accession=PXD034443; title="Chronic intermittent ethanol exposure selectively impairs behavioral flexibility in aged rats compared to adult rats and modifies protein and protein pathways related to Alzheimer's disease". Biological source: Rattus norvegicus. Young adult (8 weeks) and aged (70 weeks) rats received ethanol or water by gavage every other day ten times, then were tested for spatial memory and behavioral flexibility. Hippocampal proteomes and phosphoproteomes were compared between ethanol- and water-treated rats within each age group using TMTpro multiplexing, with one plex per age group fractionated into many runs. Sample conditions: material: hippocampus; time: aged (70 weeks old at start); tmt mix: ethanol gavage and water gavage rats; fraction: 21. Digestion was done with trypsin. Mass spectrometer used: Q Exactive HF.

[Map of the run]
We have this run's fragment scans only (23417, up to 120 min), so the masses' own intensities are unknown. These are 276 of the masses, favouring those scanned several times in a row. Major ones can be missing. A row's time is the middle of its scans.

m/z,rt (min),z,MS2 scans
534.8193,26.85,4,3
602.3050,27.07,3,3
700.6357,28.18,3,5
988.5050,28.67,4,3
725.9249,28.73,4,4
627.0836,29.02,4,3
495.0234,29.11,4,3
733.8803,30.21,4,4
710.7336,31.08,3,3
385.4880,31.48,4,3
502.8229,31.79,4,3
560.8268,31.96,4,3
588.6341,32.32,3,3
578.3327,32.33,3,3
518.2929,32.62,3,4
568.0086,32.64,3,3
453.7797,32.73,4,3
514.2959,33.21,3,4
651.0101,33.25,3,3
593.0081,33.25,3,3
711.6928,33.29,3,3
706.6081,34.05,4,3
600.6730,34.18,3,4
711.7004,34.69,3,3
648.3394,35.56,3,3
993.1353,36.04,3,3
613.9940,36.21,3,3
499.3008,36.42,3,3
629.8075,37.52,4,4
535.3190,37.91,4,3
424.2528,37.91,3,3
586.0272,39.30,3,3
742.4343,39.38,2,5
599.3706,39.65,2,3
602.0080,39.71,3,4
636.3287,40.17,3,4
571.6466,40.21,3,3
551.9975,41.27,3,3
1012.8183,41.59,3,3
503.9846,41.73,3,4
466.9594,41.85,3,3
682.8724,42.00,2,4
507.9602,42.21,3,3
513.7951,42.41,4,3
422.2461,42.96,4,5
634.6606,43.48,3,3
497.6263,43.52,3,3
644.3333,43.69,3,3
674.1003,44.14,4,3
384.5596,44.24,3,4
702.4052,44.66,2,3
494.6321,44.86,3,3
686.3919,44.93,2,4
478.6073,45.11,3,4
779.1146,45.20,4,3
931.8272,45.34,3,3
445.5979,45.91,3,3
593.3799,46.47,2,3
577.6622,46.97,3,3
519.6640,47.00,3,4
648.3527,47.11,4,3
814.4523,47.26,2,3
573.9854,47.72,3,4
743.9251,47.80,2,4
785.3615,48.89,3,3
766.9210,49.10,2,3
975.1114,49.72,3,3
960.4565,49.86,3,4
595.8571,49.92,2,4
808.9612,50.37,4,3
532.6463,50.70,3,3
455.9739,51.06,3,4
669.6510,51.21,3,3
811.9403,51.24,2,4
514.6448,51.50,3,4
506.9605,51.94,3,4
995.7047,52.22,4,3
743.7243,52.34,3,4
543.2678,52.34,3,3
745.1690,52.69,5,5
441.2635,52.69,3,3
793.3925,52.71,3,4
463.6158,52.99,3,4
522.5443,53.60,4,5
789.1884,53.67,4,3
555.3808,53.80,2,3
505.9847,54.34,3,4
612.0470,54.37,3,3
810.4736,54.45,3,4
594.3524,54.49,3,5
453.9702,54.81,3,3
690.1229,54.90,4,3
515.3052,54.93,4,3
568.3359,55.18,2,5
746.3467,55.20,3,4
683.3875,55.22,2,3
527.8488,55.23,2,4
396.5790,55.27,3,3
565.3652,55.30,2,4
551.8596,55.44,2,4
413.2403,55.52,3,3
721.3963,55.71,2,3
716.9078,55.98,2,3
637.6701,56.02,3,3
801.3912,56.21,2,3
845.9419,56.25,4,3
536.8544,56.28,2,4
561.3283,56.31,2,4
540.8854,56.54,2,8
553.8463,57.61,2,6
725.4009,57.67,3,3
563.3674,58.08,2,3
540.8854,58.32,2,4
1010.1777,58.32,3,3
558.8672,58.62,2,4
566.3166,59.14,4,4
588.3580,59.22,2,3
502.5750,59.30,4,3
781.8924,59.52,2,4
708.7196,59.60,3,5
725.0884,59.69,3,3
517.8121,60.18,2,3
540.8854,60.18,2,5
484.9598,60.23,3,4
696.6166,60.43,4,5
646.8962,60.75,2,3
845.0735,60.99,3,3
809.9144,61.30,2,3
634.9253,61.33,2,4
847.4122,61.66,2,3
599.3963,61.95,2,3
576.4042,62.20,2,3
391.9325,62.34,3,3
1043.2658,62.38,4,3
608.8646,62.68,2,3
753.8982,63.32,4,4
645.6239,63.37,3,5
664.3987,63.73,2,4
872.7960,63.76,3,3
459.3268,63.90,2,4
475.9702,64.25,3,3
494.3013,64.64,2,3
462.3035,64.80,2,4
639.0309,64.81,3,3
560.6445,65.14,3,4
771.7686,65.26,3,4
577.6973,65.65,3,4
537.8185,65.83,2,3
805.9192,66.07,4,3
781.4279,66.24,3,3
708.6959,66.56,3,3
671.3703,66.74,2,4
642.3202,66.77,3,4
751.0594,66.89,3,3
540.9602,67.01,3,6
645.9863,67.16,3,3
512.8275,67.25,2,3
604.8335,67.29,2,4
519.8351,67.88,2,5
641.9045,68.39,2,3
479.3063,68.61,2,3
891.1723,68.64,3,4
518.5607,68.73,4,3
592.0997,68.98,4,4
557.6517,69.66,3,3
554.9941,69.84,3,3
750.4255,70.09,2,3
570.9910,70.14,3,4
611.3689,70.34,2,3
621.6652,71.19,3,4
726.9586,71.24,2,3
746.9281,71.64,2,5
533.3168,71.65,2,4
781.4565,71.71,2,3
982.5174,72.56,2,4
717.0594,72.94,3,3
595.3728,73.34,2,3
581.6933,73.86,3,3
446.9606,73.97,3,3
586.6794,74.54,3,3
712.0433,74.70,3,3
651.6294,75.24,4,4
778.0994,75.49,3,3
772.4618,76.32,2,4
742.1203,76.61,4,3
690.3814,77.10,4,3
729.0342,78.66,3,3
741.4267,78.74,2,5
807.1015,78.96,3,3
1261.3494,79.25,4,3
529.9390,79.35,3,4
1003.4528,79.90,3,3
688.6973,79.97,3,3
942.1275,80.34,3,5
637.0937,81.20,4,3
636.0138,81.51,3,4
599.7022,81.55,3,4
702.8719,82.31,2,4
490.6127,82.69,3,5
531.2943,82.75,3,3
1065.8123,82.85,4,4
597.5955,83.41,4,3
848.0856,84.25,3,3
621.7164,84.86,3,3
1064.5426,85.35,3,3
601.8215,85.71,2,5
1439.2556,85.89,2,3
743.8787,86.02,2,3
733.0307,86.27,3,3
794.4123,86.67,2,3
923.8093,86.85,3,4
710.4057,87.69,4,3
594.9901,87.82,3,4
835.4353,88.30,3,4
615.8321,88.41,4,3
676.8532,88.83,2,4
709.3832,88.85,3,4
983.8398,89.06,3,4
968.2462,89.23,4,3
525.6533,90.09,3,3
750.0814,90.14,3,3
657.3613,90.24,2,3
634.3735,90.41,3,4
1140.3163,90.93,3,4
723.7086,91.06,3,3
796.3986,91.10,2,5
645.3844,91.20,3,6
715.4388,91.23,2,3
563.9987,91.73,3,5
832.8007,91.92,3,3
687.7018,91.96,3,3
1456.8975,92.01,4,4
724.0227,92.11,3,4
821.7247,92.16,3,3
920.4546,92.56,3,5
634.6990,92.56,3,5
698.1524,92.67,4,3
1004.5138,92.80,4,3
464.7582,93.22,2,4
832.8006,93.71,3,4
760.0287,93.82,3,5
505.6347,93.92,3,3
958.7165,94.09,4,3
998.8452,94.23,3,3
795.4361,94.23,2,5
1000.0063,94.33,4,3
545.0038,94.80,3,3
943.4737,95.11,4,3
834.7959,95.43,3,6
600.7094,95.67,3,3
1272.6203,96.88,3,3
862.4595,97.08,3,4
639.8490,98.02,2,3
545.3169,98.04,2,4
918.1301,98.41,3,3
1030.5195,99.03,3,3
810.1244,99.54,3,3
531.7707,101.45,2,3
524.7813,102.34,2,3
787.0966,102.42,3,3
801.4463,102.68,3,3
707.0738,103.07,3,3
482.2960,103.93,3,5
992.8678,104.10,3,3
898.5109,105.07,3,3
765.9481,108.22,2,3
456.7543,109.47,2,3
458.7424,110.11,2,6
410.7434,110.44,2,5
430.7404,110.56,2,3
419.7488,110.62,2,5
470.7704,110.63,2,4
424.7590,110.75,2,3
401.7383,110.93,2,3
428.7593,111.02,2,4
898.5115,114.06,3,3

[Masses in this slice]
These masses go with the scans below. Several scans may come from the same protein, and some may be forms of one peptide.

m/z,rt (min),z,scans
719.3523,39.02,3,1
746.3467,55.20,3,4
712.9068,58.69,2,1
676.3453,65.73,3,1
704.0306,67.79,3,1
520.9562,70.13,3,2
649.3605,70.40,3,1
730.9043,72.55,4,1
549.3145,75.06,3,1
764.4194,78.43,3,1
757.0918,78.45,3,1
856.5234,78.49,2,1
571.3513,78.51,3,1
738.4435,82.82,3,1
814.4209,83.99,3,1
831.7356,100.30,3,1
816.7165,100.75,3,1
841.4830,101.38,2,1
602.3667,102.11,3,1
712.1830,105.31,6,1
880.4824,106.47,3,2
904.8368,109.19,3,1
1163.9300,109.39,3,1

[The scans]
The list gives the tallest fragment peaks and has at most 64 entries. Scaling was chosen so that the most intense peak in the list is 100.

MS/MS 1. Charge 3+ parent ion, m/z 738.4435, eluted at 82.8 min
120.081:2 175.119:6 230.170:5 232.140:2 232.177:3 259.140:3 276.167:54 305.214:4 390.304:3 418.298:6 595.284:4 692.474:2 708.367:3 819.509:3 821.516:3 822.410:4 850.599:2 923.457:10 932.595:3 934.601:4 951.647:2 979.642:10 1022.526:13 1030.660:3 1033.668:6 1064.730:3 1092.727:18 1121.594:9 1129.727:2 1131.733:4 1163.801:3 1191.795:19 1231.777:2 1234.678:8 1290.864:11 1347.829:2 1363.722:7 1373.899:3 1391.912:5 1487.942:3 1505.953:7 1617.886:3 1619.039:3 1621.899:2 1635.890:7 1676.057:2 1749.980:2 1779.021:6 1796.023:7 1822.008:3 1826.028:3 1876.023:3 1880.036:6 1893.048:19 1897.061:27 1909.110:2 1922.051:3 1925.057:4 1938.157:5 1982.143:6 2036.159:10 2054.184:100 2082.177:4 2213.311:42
First choice: (+304.21)-IK(+304.21)ELVVTNLGFDTR (secure)
Source protein: ATP-dependent 6-phosphofructokinase, platelet type (Pfkp, P47860)
Annotated peaks:
120.081: Imm-F
175.119: y1+
259.140: y2-NH3+
276.167: y2+
305.214: cleaved tag
390.304: a1+
418.298: b1+
595.284: y5+
708.367: y6+
822.410: y7+
850.599: b2+
923.457: y8+
951.647: a3+
979.642: b3+
1022.526: y9+
1064.730: a4+
1092.727: b4+
1121.594: y10+
1163.801: a5+
1191.795: b5+
1234.678: y11+
1290.864: b6+
1363.722: y12+
1373.899: b7-H2O+
1391.912: b7+
1487.942: b8-H2O+
1505.953: b8+
1619.039: b9+
1676.057: b10+
1796.023: y13+
1938.157: b12+
2213.311: prec+

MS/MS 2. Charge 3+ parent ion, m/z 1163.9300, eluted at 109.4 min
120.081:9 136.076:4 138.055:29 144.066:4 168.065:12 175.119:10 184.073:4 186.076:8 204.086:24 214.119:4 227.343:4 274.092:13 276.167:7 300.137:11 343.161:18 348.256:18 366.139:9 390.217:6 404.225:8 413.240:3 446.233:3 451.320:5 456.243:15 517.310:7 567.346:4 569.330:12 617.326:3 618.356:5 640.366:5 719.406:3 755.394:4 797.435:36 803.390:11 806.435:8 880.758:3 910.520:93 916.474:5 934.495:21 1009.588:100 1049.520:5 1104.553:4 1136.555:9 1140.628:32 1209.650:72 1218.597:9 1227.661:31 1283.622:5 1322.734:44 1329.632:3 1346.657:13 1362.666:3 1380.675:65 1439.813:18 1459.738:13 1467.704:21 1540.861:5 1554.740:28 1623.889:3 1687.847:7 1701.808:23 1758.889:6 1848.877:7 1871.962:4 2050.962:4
First choice: (+304.21)-YVTEIVMSIVTTFFSSPFSDQSTTLQTR (secure)
Source protein: Inositol 1,4,5-trisphosphate-gated calcium channel ITPR1 (Itpr1, P29994)
Annotated peaks:
120.081: Imm-F
136.076: Imm-Y
175.119: y1+
276.167: y2+
404.225: y3+
517.310: y4+
567.346: b2+
618.356: y5+
719.406: y6+
797.435: b4+
806.435: y7+
910.520: b5+
934.495: y8+
1009.588: b6+
1049.520: y9+
1136.555: y10+
1140.628: b7+
1209.650: b8-H2O+
1227.661: b8+
1283.622: y11+
1322.734: b9-H2O+
1362.666: y12-H2O+
1380.675: y12+
1439.813: b10+
1467.704: y13+
1540.861: b11+
1554.740: y14+
1623.889: b12-H2O+
1701.808: y15+
1848.877: y16+
2050.962: y18+

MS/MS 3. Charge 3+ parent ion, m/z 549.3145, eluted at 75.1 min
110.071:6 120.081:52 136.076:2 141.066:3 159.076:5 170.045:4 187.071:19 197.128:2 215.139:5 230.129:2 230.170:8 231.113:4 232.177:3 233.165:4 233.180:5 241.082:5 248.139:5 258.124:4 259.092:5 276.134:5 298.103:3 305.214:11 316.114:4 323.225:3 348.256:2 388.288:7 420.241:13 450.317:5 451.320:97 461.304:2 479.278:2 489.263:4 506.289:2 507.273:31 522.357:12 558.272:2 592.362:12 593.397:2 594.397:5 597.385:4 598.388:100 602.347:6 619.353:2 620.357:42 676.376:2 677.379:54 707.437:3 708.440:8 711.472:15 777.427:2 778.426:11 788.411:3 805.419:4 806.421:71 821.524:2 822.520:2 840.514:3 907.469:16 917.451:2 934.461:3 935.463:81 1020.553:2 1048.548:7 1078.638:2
First choice: (+304.21)-DSLGEELFK(+304.21) (secure)
Source protein: Guanylate cyclase soluble subunit alpha-1 (Gucy1a1, P19686)
Annotated peaks:
120.081: Imm-F
159.076: internal GE-CO
187.071: internal GE
241.082: internal EE-H2O
259.092: internal EE
298.103: internal GEE-H2O
305.214: cleaved tag
316.114: internal GEE
420.241: b1+
451.320: y1+
479.278: a2+
489.263: b2-H2O+
507.273: b2+
592.362: a3+
598.388: y2+
602.347: b3-H2O+
620.357: b3+
677.379: b4+
711.472: y3+
778.426: a5+
788.411: b5-H2O+
806.421: b5+
840.514: y4+
907.469: a6+
917.451: b6-H2O+
935.463: b6+
1020.553: a7+
1048.548: b7+

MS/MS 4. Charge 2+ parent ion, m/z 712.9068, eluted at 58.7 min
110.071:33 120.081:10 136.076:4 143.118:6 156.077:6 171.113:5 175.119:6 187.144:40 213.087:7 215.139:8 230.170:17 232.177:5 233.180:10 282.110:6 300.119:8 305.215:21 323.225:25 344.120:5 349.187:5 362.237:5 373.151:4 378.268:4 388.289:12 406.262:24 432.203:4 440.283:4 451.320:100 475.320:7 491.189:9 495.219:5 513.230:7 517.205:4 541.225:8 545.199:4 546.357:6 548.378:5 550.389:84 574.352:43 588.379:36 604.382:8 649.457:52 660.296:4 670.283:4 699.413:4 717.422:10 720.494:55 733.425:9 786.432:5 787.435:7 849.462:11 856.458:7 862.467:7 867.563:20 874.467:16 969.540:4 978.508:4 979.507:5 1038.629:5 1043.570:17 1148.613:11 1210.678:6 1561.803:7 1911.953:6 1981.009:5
First choice: TIGDGNFAVVK(+304.21) (secure)
Source protein: Serine/threonine-protein kinase DCLK1 (Dclk1, O08875)
Annotated peaks:
120.081: Imm-F
143.118: internal IG-CO
171.113: internal IG
187.144: a2+
215.139: b2+
305.215: cleaved tag
344.120: internal GDGN
451.320: y1+
541.225: b6-NH3+
550.389: y2+
649.457: y3+
720.494: y4+
867.563: y5+
1038.629: y7+
1210.678: y9+

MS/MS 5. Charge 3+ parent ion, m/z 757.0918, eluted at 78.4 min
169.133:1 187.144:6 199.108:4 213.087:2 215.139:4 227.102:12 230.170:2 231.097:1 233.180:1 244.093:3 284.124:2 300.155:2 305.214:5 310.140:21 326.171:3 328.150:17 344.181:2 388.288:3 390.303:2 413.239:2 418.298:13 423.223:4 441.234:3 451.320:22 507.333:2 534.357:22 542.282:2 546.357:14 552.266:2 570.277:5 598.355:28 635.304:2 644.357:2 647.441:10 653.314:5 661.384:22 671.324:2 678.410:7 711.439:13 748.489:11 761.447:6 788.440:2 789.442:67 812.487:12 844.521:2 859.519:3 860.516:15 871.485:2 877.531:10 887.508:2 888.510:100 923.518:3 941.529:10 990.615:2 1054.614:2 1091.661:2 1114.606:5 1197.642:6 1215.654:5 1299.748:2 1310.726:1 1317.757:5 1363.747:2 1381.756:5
First choice: (+304.21)-LQDQVPETIETLM(+15.99)K(+304.21) (secure)
Source protein: Phospholipid-transporting ATPase (Atp8a1, A6JDA0)
Annotated peaks:
187.144: internal TI-CO
199.108: internal PE-CO
213.087: internal ET-H2O
215.139: internal TI
227.102: internal PE
231.097: internal ET
244.093: internal QD
305.214: cleaved tag
310.140: internal PET-H2O
326.171: internal VPE
328.150: internal PET
344.181: internal ETI
390.303: a1+
418.298: b1+
441.234: internal PETI
451.320: y1+
534.357: y2-CH4SO+
546.357: b2+
570.277: internal PETIE
598.355: y2+
644.357: b3-NH3+
647.441: y3-CH4SO+
661.384: b3+
671.324: internal PETIET
711.439: y3+
748.489: y4-CH4SO+
761.447: a4+
789.442: b4+
812.487: y4+
860.516: a5+
871.485: b5-NH3+
877.531: y5-CH4SO+
888.510: b5+
923.518: y5-H2O+
941.529: y5+
990.615: y6-CH4SO+
1054.614: y6+
1091.661: y7-CH4SO+
1114.606: b7+
1197.642: b8-H2O+
1215.654: b8+
1310.726: b9-H2O+
1317.757: y9-CH4SO+
1363.747: y9-H2O+
1381.756: y9+

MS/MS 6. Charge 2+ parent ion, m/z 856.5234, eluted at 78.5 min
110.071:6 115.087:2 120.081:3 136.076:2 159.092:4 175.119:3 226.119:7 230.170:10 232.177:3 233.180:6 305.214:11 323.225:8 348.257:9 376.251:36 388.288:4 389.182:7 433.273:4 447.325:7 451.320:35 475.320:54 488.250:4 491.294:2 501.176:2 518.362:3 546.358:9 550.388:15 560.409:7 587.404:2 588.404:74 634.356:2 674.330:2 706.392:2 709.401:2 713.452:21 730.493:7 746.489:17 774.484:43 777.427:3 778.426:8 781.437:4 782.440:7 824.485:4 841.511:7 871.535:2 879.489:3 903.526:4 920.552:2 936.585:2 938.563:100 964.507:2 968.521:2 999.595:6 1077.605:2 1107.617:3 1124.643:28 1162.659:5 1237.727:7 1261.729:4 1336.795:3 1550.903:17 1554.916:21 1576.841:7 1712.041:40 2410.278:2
First choice: (+304.21)-AVIWPQYVK(+304.21) (secure)
Source protein: Growth hormone-inducible transmembrane protein (Ghitm, Q5XIA8)
Annotated peaks:
136.076: Imm-Y
159.092: Imm-W
226.119: internal PQ
305.214: cleaved tag
348.257: a1+
376.251: b1+
389.182: internal PQY
447.325: a2+
451.320: y1+
475.320: b2+
488.250: internal PQYV
550.388: y2+
560.409: a3+
588.404: b3+
713.452: y3+
746.489: a4+
774.484: b4+
824.485: y4-NH3+
841.511: y4+
871.535: b5+
938.563: y5+
999.595: b6+
1107.617: y6-NH3+
1124.643: y6+
1162.659: b7+
1237.727: y7+
1261.729: b8+
1336.795: y8+
1712.041: prec+

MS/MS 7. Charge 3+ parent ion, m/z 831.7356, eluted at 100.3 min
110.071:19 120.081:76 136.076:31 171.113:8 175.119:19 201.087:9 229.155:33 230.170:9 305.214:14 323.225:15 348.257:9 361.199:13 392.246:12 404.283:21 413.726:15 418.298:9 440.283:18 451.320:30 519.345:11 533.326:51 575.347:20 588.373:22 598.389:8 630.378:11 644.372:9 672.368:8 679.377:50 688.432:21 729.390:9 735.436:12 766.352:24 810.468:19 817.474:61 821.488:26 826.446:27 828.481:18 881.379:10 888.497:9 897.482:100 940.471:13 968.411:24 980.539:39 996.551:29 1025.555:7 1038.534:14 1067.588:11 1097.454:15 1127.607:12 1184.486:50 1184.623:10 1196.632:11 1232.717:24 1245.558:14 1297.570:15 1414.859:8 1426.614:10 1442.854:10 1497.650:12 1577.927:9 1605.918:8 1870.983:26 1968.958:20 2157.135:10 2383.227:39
First choice: (+304.21)-TLC(+57.02)FAVAEISESDFEEWR (secure)
Source protein: Phospholipid-transporting ATPase (Atp8a1, A6JDA0)
Annotated peaks:
120.081: Imm-F
175.119: y1+
305.214: cleaved tag
361.199: y2+
519.345: b2+
679.377: b3+
766.352: y5+
826.446: b4+
881.379: y6+
897.482: b5+
968.411: y7+
996.551: b6+
1067.588: b7+
1097.454: y8+
1184.486: y9+
1196.632: b8+
1297.570: y10+
1426.614: y11+
1497.650: y12+

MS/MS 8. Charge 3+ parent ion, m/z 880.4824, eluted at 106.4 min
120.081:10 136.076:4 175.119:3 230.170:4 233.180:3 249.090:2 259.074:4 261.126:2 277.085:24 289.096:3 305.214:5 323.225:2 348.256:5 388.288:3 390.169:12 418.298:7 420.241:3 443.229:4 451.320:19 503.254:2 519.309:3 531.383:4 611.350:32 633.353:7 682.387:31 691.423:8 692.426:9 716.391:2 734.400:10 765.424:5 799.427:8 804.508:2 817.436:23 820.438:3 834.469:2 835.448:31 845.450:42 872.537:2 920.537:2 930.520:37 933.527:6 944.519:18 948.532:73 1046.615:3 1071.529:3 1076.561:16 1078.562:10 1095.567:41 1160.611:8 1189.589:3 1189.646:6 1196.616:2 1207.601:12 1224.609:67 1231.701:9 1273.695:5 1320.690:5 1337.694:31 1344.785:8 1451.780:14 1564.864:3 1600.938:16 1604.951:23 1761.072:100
First choice: (+304.21)-DVNTTIM(+15.99)ELLIMVYAC(+57.02)K(+304.21) with an M+1 precursor (probable)
Source protein: Phosphoribosyl pyrophosphate synthase-associated protein 2 (Prpsap2, O08618)
Annotated peaks:
136.076: Imm-Y
249.090: internal M(+15.99)E-CO
259.074: internal M(+15.99)E-H2O
261.126: internal IM(+15.99)
277.085: internal M(+15.99)E
305.214: cleaved tag
390.169: internal IM(+15.99)E
420.241: b1+
451.320: y1+
503.254: internal IM(+15.99)EL
519.309: b2+
611.350: y2+
633.353: b3+
682.387: y3+
716.391: b4-H2O+
734.400: b4+
817.436: b5-H2O+
835.448: b5+
845.450: y4+
920.537: a6+
930.520: b6-H2O+
944.519: y5+
948.532: b6+
1095.567: b7+
1160.611: b8-CH4SO+
1196.616: a8+
1224.609: b8+
1273.695: b9-CH4SO+
1337.694: b9+

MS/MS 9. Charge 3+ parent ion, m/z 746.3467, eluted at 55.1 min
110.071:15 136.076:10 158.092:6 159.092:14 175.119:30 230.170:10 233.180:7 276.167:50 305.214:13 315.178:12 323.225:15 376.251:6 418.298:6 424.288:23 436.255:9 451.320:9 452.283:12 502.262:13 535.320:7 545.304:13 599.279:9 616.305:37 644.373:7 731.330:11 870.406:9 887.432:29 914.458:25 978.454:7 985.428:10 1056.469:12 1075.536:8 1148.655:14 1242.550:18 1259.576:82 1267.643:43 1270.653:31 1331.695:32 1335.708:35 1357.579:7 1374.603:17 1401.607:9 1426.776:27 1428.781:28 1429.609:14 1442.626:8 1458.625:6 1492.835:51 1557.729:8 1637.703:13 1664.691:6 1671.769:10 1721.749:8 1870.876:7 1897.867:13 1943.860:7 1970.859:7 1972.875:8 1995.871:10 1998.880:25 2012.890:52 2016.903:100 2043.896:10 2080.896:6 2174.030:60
First choice: (+304.21)-FM(+15.99)YTDWADRDNPETR (secure)
Source protein: Neuroligin-3 (Nlgn3, Q62889)
Annotated peaks:
136.076: Imm-Y
158.092: y1-NH3+
159.092: Imm-W
175.119: y1+
276.167: y2+
305.214: cleaved tag
424.288: a1+
452.283: b1+
502.262: y4+
535.320: b2-CH4SO+
599.279: y5-NH3+
616.305: y5+
731.330: y6+
870.406: y7-NH3+
887.432: y7+
914.458: b5-CH4SO+
978.454: b5+
985.428: y8-NH3+
1056.469: y9-NH3+
1242.550: y10-NH3+
1259.576: y10+
1357.579: y11-NH3+
1374.603: y11+
1458.625: y12-NH3+
1557.729: b10-CH4SO+
1671.769: b11-CH4SO+
1721.749: y14-CH4SO+
1897.867: b13-CH4SO+
1943.860: b13-H2O+

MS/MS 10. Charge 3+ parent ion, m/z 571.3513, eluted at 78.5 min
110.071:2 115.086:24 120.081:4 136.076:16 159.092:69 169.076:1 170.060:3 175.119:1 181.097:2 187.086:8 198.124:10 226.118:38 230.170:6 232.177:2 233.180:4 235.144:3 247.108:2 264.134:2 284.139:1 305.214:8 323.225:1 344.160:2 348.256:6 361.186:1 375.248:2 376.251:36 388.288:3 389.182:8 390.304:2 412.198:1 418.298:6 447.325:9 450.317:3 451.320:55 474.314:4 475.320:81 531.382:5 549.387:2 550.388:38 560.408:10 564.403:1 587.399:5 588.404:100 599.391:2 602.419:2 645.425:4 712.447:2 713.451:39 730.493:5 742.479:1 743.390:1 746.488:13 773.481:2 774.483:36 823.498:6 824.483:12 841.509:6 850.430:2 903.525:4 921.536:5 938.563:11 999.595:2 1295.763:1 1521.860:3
Same neutral mass as scan 6, at another charge and at about the same time. Shared peaks include that scan's b3+, b4+, b6+, y1+, y2+, y3+, y4+ and y5+.
First choice: (+304.21)-AVIWPQYVK(+304.21) (secure)
Source protein: Growth hormone-inducible transmembrane protein (Ghitm, Q5XIA8)
Annotated peaks:
136.076: Imm-Y
159.092: Imm-W
198.124: internal PQ-CO
226.118: internal PQ
284.139: internal WP
305.214: cleaved tag
348.256: a1+
376.251: b1+
389.182: internal PQY
412.198: internal WPQ
447.325: a2+
451.320: y1+
475.320: b2+
550.388: y2+
560.408: a3+
588.404: b3+
713.451: y3+
746.488: a4+
774.483: b4+
823.498: y4-H2O+
824.483: y4-NH3+
841.509: y4+
921.536: y5-NH3+
938.563: y5+
999.595: b6+

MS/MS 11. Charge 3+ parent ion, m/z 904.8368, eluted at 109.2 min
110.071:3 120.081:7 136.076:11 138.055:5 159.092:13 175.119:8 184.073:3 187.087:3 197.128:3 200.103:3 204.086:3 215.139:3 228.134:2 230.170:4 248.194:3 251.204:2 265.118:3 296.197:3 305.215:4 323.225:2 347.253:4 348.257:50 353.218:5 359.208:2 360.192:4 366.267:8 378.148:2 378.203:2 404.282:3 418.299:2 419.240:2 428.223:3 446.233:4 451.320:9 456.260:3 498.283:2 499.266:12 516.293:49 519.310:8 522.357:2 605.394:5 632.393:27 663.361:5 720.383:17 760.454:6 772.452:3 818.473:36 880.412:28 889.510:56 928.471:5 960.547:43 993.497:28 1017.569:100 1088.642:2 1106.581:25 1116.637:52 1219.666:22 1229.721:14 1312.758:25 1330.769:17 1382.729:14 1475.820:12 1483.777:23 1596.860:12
First choice: (+304.21)-VDIWAAGVITYILLC(+57.02)GFPPFR (secure)
Source protein: Serine/threonine-protein kinase DCLK1 (Dclk1, O08875)
Annotated peaks:
120.081: Imm-F
136.076: Imm-Y
159.092: Imm-W
175.119: y1+
197.128: internal IT-H2O
200.103: internal AAG
215.139: internal IT
228.134: internal AGV
265.118: internal TY
305.215: cleaved tag
360.192: internal ITY-H2O
378.203: internal ITY
404.282: b1+
419.240: y3+
498.283: y4-H2O+
499.266: y4-NH3+
516.293: y4+
519.310: b2+
632.393: b3+
663.361: y5+
720.383: y6+
818.473: b4+
880.412: y7+
889.510: b5+
960.547: b6+
993.497: y8+
1017.569: b7+
1088.642: a8+
1106.581: y9+
1116.637: b8+
1219.666: y10+
1229.721: b9+
1312.758: b10-H2O+
1330.769: b10+
1382.729: y11+
1475.820: b11-H2O+
1483.777: y12+
1596.860: y13+

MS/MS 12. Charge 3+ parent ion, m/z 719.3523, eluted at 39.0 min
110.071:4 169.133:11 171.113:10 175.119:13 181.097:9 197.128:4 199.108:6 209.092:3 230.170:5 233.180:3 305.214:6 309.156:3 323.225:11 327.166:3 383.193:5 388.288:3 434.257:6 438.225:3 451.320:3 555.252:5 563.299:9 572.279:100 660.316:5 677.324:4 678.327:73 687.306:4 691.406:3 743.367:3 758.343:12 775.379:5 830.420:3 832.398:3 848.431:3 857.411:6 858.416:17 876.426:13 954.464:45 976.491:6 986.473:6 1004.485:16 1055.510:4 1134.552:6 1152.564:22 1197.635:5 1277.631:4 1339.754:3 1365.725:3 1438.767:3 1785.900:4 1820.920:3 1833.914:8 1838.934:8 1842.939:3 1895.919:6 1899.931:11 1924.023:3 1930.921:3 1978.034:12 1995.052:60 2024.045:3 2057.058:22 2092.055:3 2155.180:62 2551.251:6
First choice: (+304.21)-EEDPTQPTPVADPGNER (secure)
Source protein: PDCD10 and GCKIII kinases-associated protein 1 (Pgcka1, Q6AYA8)
Annotated peaks:
169.133: internal PV-CO
171.113: internal VA
175.119: y1+
181.097: internal PT-H2O
197.128: internal PV
199.108: internal PT
305.214: cleaved tag
309.156: internal PTQ-H2O
327.166: internal PTQ
383.193: internal PVAD
434.257: b1+
555.252: y5-NH3+
563.299: b2+
572.279: y5+
660.316: b3-H2O+
678.327: b3+
687.306: y6+
758.343: y7+
775.379: b4+
848.431: a5+
857.411: y8+
858.416: b5-H2O+
876.426: b5+
954.464: y9+
976.491: a6+
986.473: b6-H2O+
1004.485: b6+
1055.510: y10+
1134.552: y11-H2O+
1152.564: y11+

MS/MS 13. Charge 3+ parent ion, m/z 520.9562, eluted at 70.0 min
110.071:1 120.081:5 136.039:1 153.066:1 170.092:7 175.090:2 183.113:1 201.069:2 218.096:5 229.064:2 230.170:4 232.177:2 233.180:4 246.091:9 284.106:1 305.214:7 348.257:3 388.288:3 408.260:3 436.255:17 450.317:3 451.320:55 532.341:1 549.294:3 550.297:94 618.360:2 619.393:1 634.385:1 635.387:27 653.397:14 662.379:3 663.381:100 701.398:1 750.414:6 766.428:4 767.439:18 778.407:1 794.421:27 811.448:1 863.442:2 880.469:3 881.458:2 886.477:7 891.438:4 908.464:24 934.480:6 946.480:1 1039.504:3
First choice: (+304.21)-MNLMNMAK(+304.21) (secure)
Source protein: Protein RUFY3 (Rufy3, Q5FVJ0)
Annotated peaks:
218.096: internal MN-CO
246.091: internal MN
305.214: cleaved tag
408.260: a1+
436.255: b1+
451.320: y1+
550.297: b2+
635.387: a3+
653.397: y3+
663.381: b3+
750.414: y4-NH3+
766.428: a4+
767.439: y4+
794.421: b4+
880.469: a5+
881.458: y5-NH3+
891.438: b5-NH3+
908.464: b5+
1039.504: b6+

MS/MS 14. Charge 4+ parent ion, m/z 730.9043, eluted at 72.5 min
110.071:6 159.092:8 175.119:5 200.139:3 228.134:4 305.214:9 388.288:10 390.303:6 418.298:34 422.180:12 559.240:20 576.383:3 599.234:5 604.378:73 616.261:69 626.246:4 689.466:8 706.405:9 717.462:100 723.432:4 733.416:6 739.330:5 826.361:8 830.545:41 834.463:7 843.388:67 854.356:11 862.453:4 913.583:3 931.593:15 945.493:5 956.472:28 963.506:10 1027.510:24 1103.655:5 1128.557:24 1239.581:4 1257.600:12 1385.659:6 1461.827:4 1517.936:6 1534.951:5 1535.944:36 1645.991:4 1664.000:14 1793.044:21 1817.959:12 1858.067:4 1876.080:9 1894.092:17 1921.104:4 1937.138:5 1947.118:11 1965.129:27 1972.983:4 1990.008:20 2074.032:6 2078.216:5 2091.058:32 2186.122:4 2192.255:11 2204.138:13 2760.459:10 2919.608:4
First choice: (+304.21)-IWILTGDK(+304.21)QETAINIGHSC(+57.02)R (secure)
Source protein: Phospholipid-transporting ATPase (Atp8a1, A6JDA0)
Annotated peaks:
110.071: Imm-H
159.092: Imm-W
175.119: y1+
200.139: internal IN-CO
228.134: internal IN
305.214: cleaved tag
390.303: a1+
418.298: b1+
422.180: y3+
559.240: y4+
576.383: a2+
599.234: y5-NH3+
604.378: b2+
616.261: y5+
689.466: a3+
706.405: internal TGDK(+304.21)
717.462: b3+
733.416: internal GDK(+304.21)Q
826.361: y7-NH3+
830.545: b4+
843.388: y7+
913.583: b5-H2O+
931.593: b5+
956.472: y8+
1027.510: y9+
1128.557: y10+
1239.581: y11-H2O+
1257.600: y11+
1385.659: y12+
1517.936: b8-H2O+
1535.944: b8+
1645.991: b9-H2O+
1664.000: b9+
1793.044: b10+
1817.959: y13+
1876.080: b11-H2O+
1894.092: b11+
1937.138: a12+
1947.118: b12-H2O+
1965.129: b12+
1972.983: y15-NH3+
1990.008: y15+
2074.032: y16-NH3+
2078.216: b13+
2091.058: y16+
2186.122: y17-H2O+
2192.255: b14+
2204.138: y17+

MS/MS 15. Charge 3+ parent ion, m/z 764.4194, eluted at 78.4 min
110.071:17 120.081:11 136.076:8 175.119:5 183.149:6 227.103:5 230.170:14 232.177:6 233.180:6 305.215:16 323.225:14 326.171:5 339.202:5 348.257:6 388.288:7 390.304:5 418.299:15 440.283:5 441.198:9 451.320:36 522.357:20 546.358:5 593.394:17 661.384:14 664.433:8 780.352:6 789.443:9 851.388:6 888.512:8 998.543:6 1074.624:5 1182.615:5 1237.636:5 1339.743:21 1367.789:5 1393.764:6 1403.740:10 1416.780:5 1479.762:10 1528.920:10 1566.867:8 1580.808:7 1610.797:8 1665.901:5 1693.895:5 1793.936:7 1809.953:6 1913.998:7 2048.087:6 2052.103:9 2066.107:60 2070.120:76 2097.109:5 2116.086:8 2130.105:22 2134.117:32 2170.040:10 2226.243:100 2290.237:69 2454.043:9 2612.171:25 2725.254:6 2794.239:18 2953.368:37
First choice: (+304.21)-LQDQVPETIETLM(+15.99)K(+304.21) with a sodium ion in place of a proton (+21.982 Da) (unlocalised) (uncertain)
Source protein: Phospholipid-transporting ATPase (Atp8a1, A6JDA0), if the peptide is right
Annotated peaks:
305.215: cleaved tag
390.304: a1+
418.299: b1+
451.320: y1+
546.358: b2+
661.384: b3+
789.443: b4+
888.512: b5+
1237.636: b8+
1339.743: y9-CH4SO+
1403.740: y9+
1479.762: b10+
1566.867: y11-CH4SO+
1580.808: b11+
1665.901: a12+
1693.895: b12+
1809.953: y13-CH4SO+

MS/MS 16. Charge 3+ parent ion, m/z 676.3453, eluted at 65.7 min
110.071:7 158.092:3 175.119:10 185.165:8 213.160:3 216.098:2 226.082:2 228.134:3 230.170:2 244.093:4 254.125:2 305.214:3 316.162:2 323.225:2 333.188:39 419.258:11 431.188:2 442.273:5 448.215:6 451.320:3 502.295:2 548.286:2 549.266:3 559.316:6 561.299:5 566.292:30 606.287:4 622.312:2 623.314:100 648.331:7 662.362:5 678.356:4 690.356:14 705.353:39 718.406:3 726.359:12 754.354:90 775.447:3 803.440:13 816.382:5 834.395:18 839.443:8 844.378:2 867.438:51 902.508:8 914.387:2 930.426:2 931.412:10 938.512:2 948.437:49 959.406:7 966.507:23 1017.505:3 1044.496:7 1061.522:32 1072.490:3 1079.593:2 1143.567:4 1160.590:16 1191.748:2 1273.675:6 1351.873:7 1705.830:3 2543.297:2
First choice: (+304.21)-NM(+15.99)GMIVINEGSLDGTR (secure)
Source protein: Phospholipid-transporting ATPase (Atp8a1, A6JDA0)
Annotated peaks:
158.092: y1-NH3+
175.119: y1+
185.165: internal IV-CO
213.160: internal IV
216.098: y4-NH3++
226.082: internal NE-H2O
228.134: internal IN
244.093: internal NE
305.214: cleaved tag
316.162: y3-NH3+
333.188: y3+
419.258: b1+
431.188: y4-NH3+
448.215: y4+
502.295: b2-CH4SO+
548.286: b2-H2O+
549.266: b2-NH3+
559.316: b3-CH4SO+
561.299: y5+
566.292: b2+
606.287: b3-NH3+
623.314: b3+
648.331: y6+
690.356: b4-CH4SO+
705.353: y7+
726.359: a4+
754.354: b4+
803.440: b5-CH4SO+
816.382: y8-H2O+
834.395: y8+
839.443: a5+
867.438: b5+
902.508: b6-CH4SO+
930.426: y9-H2O+
931.412: y9-NH3+
938.512: a6+
948.437: y9+
966.507: b6+
1044.496: y10-NH3+
1061.522: y10+
1079.593: b7+
1143.567: y11-NH3+
1160.590: y11+
1273.675: y12+

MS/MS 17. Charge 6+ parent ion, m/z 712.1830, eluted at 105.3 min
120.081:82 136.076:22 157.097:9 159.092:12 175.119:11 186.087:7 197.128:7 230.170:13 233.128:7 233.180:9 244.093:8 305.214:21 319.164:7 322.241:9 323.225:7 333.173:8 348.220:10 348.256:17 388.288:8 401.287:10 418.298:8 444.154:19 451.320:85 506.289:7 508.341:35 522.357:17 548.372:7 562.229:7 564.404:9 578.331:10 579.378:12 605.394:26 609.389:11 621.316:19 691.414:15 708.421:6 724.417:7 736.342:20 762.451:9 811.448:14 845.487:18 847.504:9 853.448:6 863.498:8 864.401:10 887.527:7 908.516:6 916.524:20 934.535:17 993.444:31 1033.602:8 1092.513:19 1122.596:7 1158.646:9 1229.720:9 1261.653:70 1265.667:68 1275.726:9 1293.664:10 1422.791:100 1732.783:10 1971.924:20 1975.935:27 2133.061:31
First choice: (+304.21)-GSGDDQEVLFDQILMGQVDFPSPYWDNVSDSAK(+304.21) (probable)
Source protein: Serine/threonine-protein kinase DCLK1 (Dclk1, O08875)
Annotated peaks:
120.081: Imm-F
136.076: Imm-Y
159.092: Imm-W
305.214: cleaved tag
451.320: y1+
506.289: b3+
522.357: y2+
562.229: internal PYWD
609.389: y3+
621.316: b4+
724.417: y4+
736.342: b5+
811.448: y5+
864.401: b6+
993.444: b7+
1092.513: b8+

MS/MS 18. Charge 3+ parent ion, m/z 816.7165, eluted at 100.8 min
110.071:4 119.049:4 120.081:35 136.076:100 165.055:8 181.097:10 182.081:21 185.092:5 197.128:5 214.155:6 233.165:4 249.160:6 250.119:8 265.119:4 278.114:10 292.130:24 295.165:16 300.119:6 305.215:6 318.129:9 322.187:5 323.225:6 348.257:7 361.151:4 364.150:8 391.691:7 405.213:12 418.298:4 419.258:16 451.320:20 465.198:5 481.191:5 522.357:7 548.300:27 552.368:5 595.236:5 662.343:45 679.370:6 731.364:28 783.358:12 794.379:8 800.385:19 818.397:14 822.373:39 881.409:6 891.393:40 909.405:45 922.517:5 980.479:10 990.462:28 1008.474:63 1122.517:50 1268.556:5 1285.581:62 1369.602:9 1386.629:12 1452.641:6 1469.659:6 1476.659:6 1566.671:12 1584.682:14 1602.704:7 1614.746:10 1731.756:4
First choice: (+304.21)-NENC(+57.02)SVNYTTDFIYQLY (secure)
Source protein: ATP-dependent 6-phosphofructokinase, platelet type (Pfkp, P47860)
Annotated peaks:
120.081: Imm-F
136.076: Imm-Y
182.081: y1+
250.119: internal NY-CO
265.119: internal YT
278.114: internal NY
292.130: internal YQ
295.165: y2+
300.119: internal TTD-H2O
305.215: cleaved tag
318.129: internal TTD
364.150: internal TDF
405.213: y3-H2O+
419.258: b1+
465.198: internal TTDF
481.191: internal YTTD
548.300: b2+
662.343: b3+
794.379: a4+
822.373: b4+
881.409: a5+
891.393: b5-H2O+
909.405: b5+
980.479: a6+
990.462: b6-H2O+
1008.474: b6+
1122.517: b7+
1268.556: b8-NH3+
1285.581: b8+
1369.602: b9-NH3+
1386.629: b9+
1469.659: b10-H2O+
1584.682: b11-H2O+
1602.704: b11+
1731.756: b12-H2O+

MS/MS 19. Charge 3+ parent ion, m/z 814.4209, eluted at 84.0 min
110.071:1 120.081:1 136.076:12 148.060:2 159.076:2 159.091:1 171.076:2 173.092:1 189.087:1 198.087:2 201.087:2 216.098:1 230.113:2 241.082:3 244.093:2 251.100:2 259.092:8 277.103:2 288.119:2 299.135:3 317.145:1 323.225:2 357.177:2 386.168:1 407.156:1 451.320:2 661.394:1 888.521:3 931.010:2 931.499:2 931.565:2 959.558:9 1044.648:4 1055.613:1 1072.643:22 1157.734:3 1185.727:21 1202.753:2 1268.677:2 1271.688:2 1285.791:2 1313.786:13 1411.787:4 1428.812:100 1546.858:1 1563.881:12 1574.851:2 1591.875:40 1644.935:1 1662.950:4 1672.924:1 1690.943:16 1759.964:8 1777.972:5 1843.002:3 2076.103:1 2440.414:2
First choice: (+304.21)-RAEVQALLQDYVSTQSAEE (secure)
Source protein: Alanyl-tRNA editing protein Aarsd1 (Aarsd1, Q5XI97)
Annotated peaks:
136.076: Imm-Y
148.060: y1+
159.076: internal SA
171.076: internal ST-H2O
173.092: internal AE-CO
189.087: internal ST
198.087: internal QS-H2O
201.087: internal AE
216.098: internal QS
230.113: internal TQ
244.093: internal QD
259.092: y2-H2O+
277.103: y2+
288.119: internal SAE
299.135: internal STQ-H2O
317.145: internal STQ
357.177: internal EVQ
407.156: internal QDY
661.394: b3+
888.521: b5+
931.010: b14-H2O++
931.499: b14-NH3++
931.565: a6+
959.558: b6+
1044.648: a7+
1055.613: b7-NH3+
1072.643: b7+
1157.734: a8+
1185.727: b8+
1285.791: a9+
1313.786: b9+
1411.787: b10-NH3+
1428.812: b10+
1563.881: a11+
1574.851: b11-NH3+
1591.875: b11+
1662.950: a12+
1672.924: b12-H2O+
1690.943: b12+
1759.964: b13-H2O+
1777.972: b13+
2076.103: b16-H2O+

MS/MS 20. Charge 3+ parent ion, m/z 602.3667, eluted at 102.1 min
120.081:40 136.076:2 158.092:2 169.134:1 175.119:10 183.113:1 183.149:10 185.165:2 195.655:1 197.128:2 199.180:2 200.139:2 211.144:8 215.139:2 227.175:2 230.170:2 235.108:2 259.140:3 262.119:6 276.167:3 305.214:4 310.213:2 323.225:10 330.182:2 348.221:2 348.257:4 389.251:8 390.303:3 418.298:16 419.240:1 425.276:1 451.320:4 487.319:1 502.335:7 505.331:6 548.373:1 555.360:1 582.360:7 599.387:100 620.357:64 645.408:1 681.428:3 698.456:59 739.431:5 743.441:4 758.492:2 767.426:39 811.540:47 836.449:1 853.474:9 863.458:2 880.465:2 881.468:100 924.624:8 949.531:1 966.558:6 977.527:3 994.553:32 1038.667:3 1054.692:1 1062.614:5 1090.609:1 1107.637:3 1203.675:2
First choice: (+304.21)-ISDFNLIVPILTR (secure)
Source protein: DnaJ (Hsp40) homolog, subfamily C, member 28 (Dnajc28, A0A8I6ACY5)
Annotated peaks:
120.081: Imm-F
158.092: y1-NH3+
169.134: internal VP-CO
175.119: y1+
183.149: internal PI-CO
197.128: internal VP
199.180: internal LI-CO
211.144: internal PI
215.139: internal LT
227.175: internal LI
259.140: y2-NH3+
262.119: internal FN
276.167: y2+
305.214: cleaved tag
310.213: internal IVP
389.251: y3+
390.303: a1+
418.298: b1+
425.276: internal PILT
487.319: b2-H2O+
502.335: y4+
505.331: b2+
582.360: y5-NH3+
599.387: y5+
620.357: b3+
681.428: y6-NH3+
698.456: y6+
739.431: a4+
767.426: b4+
811.540: y7+
853.474: a5+
863.458: b5-H2O+
881.468: b5+
924.624: y8+
966.558: a6+
977.527: b6-NH3+
994.553: b6+
1038.667: y9+
1090.609: b7-NH3+
1107.637: b7+

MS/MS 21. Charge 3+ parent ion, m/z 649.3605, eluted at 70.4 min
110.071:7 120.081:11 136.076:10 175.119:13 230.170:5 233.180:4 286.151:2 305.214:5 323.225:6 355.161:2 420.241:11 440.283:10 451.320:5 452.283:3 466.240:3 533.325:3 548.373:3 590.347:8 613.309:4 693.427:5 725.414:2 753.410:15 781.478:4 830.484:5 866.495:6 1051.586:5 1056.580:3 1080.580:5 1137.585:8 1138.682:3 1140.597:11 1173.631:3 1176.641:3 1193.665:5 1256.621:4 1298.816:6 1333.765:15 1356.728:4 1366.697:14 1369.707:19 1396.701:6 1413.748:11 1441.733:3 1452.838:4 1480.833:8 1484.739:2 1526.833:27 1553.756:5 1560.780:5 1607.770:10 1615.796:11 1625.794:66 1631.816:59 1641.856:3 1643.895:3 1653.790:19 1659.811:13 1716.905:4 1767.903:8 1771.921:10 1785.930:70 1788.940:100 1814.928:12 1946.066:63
First choice: none found

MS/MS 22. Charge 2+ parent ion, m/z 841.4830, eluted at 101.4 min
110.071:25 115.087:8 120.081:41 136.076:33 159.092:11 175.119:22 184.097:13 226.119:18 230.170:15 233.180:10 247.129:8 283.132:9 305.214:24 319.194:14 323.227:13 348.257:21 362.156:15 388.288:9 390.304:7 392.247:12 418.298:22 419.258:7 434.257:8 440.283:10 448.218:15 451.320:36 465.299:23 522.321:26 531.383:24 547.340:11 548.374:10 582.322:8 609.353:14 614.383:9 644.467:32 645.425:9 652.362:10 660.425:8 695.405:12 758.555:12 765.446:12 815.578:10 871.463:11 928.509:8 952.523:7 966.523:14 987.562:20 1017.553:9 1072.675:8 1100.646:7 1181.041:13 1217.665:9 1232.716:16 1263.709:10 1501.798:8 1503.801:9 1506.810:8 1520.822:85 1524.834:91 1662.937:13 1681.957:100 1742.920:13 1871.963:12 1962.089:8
First choice: (+304.21)-NYIWALSEILR (probable)
Source protein: Neurogenic differentiation factor 1 (Neurod1, Q64289) (or a close relative)
Annotated peaks:
136.076: Imm-Y
159.092: Imm-W
175.119: y1+
305.214: cleaved tag
419.258: b1+
582.322: b2+
695.405: b3+
952.523: b5+
987.562: y8+
1100.646: y9+
1263.709: y10+
1681.957: prec+

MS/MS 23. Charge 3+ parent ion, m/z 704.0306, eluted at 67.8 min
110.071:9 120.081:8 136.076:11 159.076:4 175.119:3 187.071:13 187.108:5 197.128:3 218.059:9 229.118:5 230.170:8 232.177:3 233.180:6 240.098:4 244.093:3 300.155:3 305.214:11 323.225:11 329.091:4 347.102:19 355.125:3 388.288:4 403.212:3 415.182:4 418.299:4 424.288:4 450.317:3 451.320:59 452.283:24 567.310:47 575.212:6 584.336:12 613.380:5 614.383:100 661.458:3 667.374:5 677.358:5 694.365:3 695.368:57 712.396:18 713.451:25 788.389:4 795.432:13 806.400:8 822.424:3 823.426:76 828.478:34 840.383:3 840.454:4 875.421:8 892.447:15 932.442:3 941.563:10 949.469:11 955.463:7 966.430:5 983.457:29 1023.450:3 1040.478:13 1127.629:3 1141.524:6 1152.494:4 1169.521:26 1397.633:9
First choice: (+304.21)-FDQQC(+57.02)GELDVYK(+304.21) (secure)
Source protein: Guanylate cyclase soluble subunit alpha-1 (Gucy1a1, P19686)
Annotated peaks:
120.081: Imm-F
136.076: Imm-Y
159.076: internal GE-CO
187.071: internal GE
218.059: internal C(+57.02)G
229.118: internal LD
244.093: internal DQ
300.155: internal GEL
305.214: cleaved tag
329.091: internal C(+57.02)GE-H2O
347.102: internal C(+57.02)GE
415.182: internal GELD
424.288: a1+
451.320: y1+
452.283: b1+
567.310: b2+
614.383: y2+
667.374: a3+
677.358: b3-H2O+
695.368: b3+
713.451: y3+
795.432: a4+
806.400: b4-NH3+
823.426: b4+
828.478: y4+
941.563: y5+
955.463: a5+
966.430: b5-NH3+
983.457: b5+
1023.450: b6-NH3+
1040.478: b6+
1127.629: y7+
1141.524: a7+
1152.494: b7-NH3+
1169.521: b7+
1397.633: b9+

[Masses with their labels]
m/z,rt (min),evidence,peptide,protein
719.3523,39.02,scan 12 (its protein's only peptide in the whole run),(+304.21)-EEDPTQPTPVADPGNER,Pgcka1 (rests on one peptide)
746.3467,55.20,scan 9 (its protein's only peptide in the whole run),(+304.21)-FM(+15.99)YTDWADRDNPETR,Nlgn3 (rests on one peptide)
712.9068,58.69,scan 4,TIGDGNFAVVK(+304.21),Dclk1
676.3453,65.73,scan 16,(+304.21)-NM(+15.99)GMIVINEGSLDGTR,Atp8a1
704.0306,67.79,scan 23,(+304.21)-FDQQC(+57.02)GELDVYK(+304.21),Gucy1a1
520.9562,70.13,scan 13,(+304.21)-MNLMNMAK(+304.21),Rufy3
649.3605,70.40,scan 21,unassigned,-
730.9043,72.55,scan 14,(+304.21)-IWILTGDK(+304.21)QETAINIGHSC(+57.02)R,Atp8a1
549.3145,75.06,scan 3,(+304.21)-DSLGEELFK(+304.21),Gucy1a1
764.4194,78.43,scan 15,(+304.21)-LQDQVPETIETLM(+15.99)K(+304.21) with a sodium ion in place of a proton (+21.982 Da) (unlocalised) (only a guess),"Atp8a1, if the peptide is right"
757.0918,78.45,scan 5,(+304.21)-LQDQVPETIETLM(+15.99)K(+304.21),Atp8a1
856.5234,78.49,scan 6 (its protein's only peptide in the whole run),(+304.21)-AVIWPQYVK(+304.21),Ghitm (rests on one peptide)
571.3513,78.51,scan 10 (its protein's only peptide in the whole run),(+304.21)-AVIWPQYVK(+304.21),Ghitm (rests on one peptide)
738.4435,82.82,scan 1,(+304.21)-IK(+304.21)ELVVTNLGFDTR,Pfkp
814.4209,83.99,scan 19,(+304.21)-RAEVQALLQDYVSTQSAEE,Aarsd1
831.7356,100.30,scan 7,(+304.21)-TLC(+57.02)FAVAEISESDFEEWR,Atp8a1
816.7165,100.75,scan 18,(+304.21)-NENC(+57.02)SVNYTTDFIYQLY,Pfkp
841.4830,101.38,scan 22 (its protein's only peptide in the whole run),(+304.21)-NYIWALSEILR,Neurod1 (or a close relative) (rests on one peptide)
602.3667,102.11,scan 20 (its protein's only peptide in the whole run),(+304.21)-ISDFNLIVPILTR,Dnajc28 (rests on one peptide)
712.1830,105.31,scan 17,(+304.21)-GSGDDQEVLFDQILMGQVDFPSPYWDNVSDSAK(+304.21),Dclk1
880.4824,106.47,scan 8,(+304.21)-DVNTTIM(+15.99)ELLIMVYAC(+57.02)K(+304.21) with an M+1 precursor,Prpsap2
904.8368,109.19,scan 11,(+304.21)-VDIWAAGVITYILLC(+57.02)GFPPFR,Dclk1
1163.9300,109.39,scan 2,(+304.21)-YVTEIVMSIVTTFFSSPFSDQSTTLQTR,Itpr1

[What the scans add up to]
- Scans 1 and 18: 2 peptides of ATP-dependent 6-phosphofructokinase, platelet type (Pfkp, P47860). These scans cover residues 288-301 and 638-654 of its 788 residues.
- Scans 3 and 23: 2 peptides of Guanylate cyclase soluble subunit alpha-1 (Gucy1a1, P19686). These scans cover residues 133-141 and 512-523 of its 690 residues.
- Scans 4, 11 and 17: 3 peptides of Serine/threonine-protein kinase DCLK1 (Dclk1, O08875). These scans cover residues 88-98 and 261-314 of its 433 residues.
- Scans 5, 7, 14 and 16: 4 peptides of Phospholipid-transporting ATPase (Atp8a1, A6JDA0). These scans cover residues 591-608, 648-661, 666-685 and 690-705 of its 1088 residues. Scan 15 may belong here too.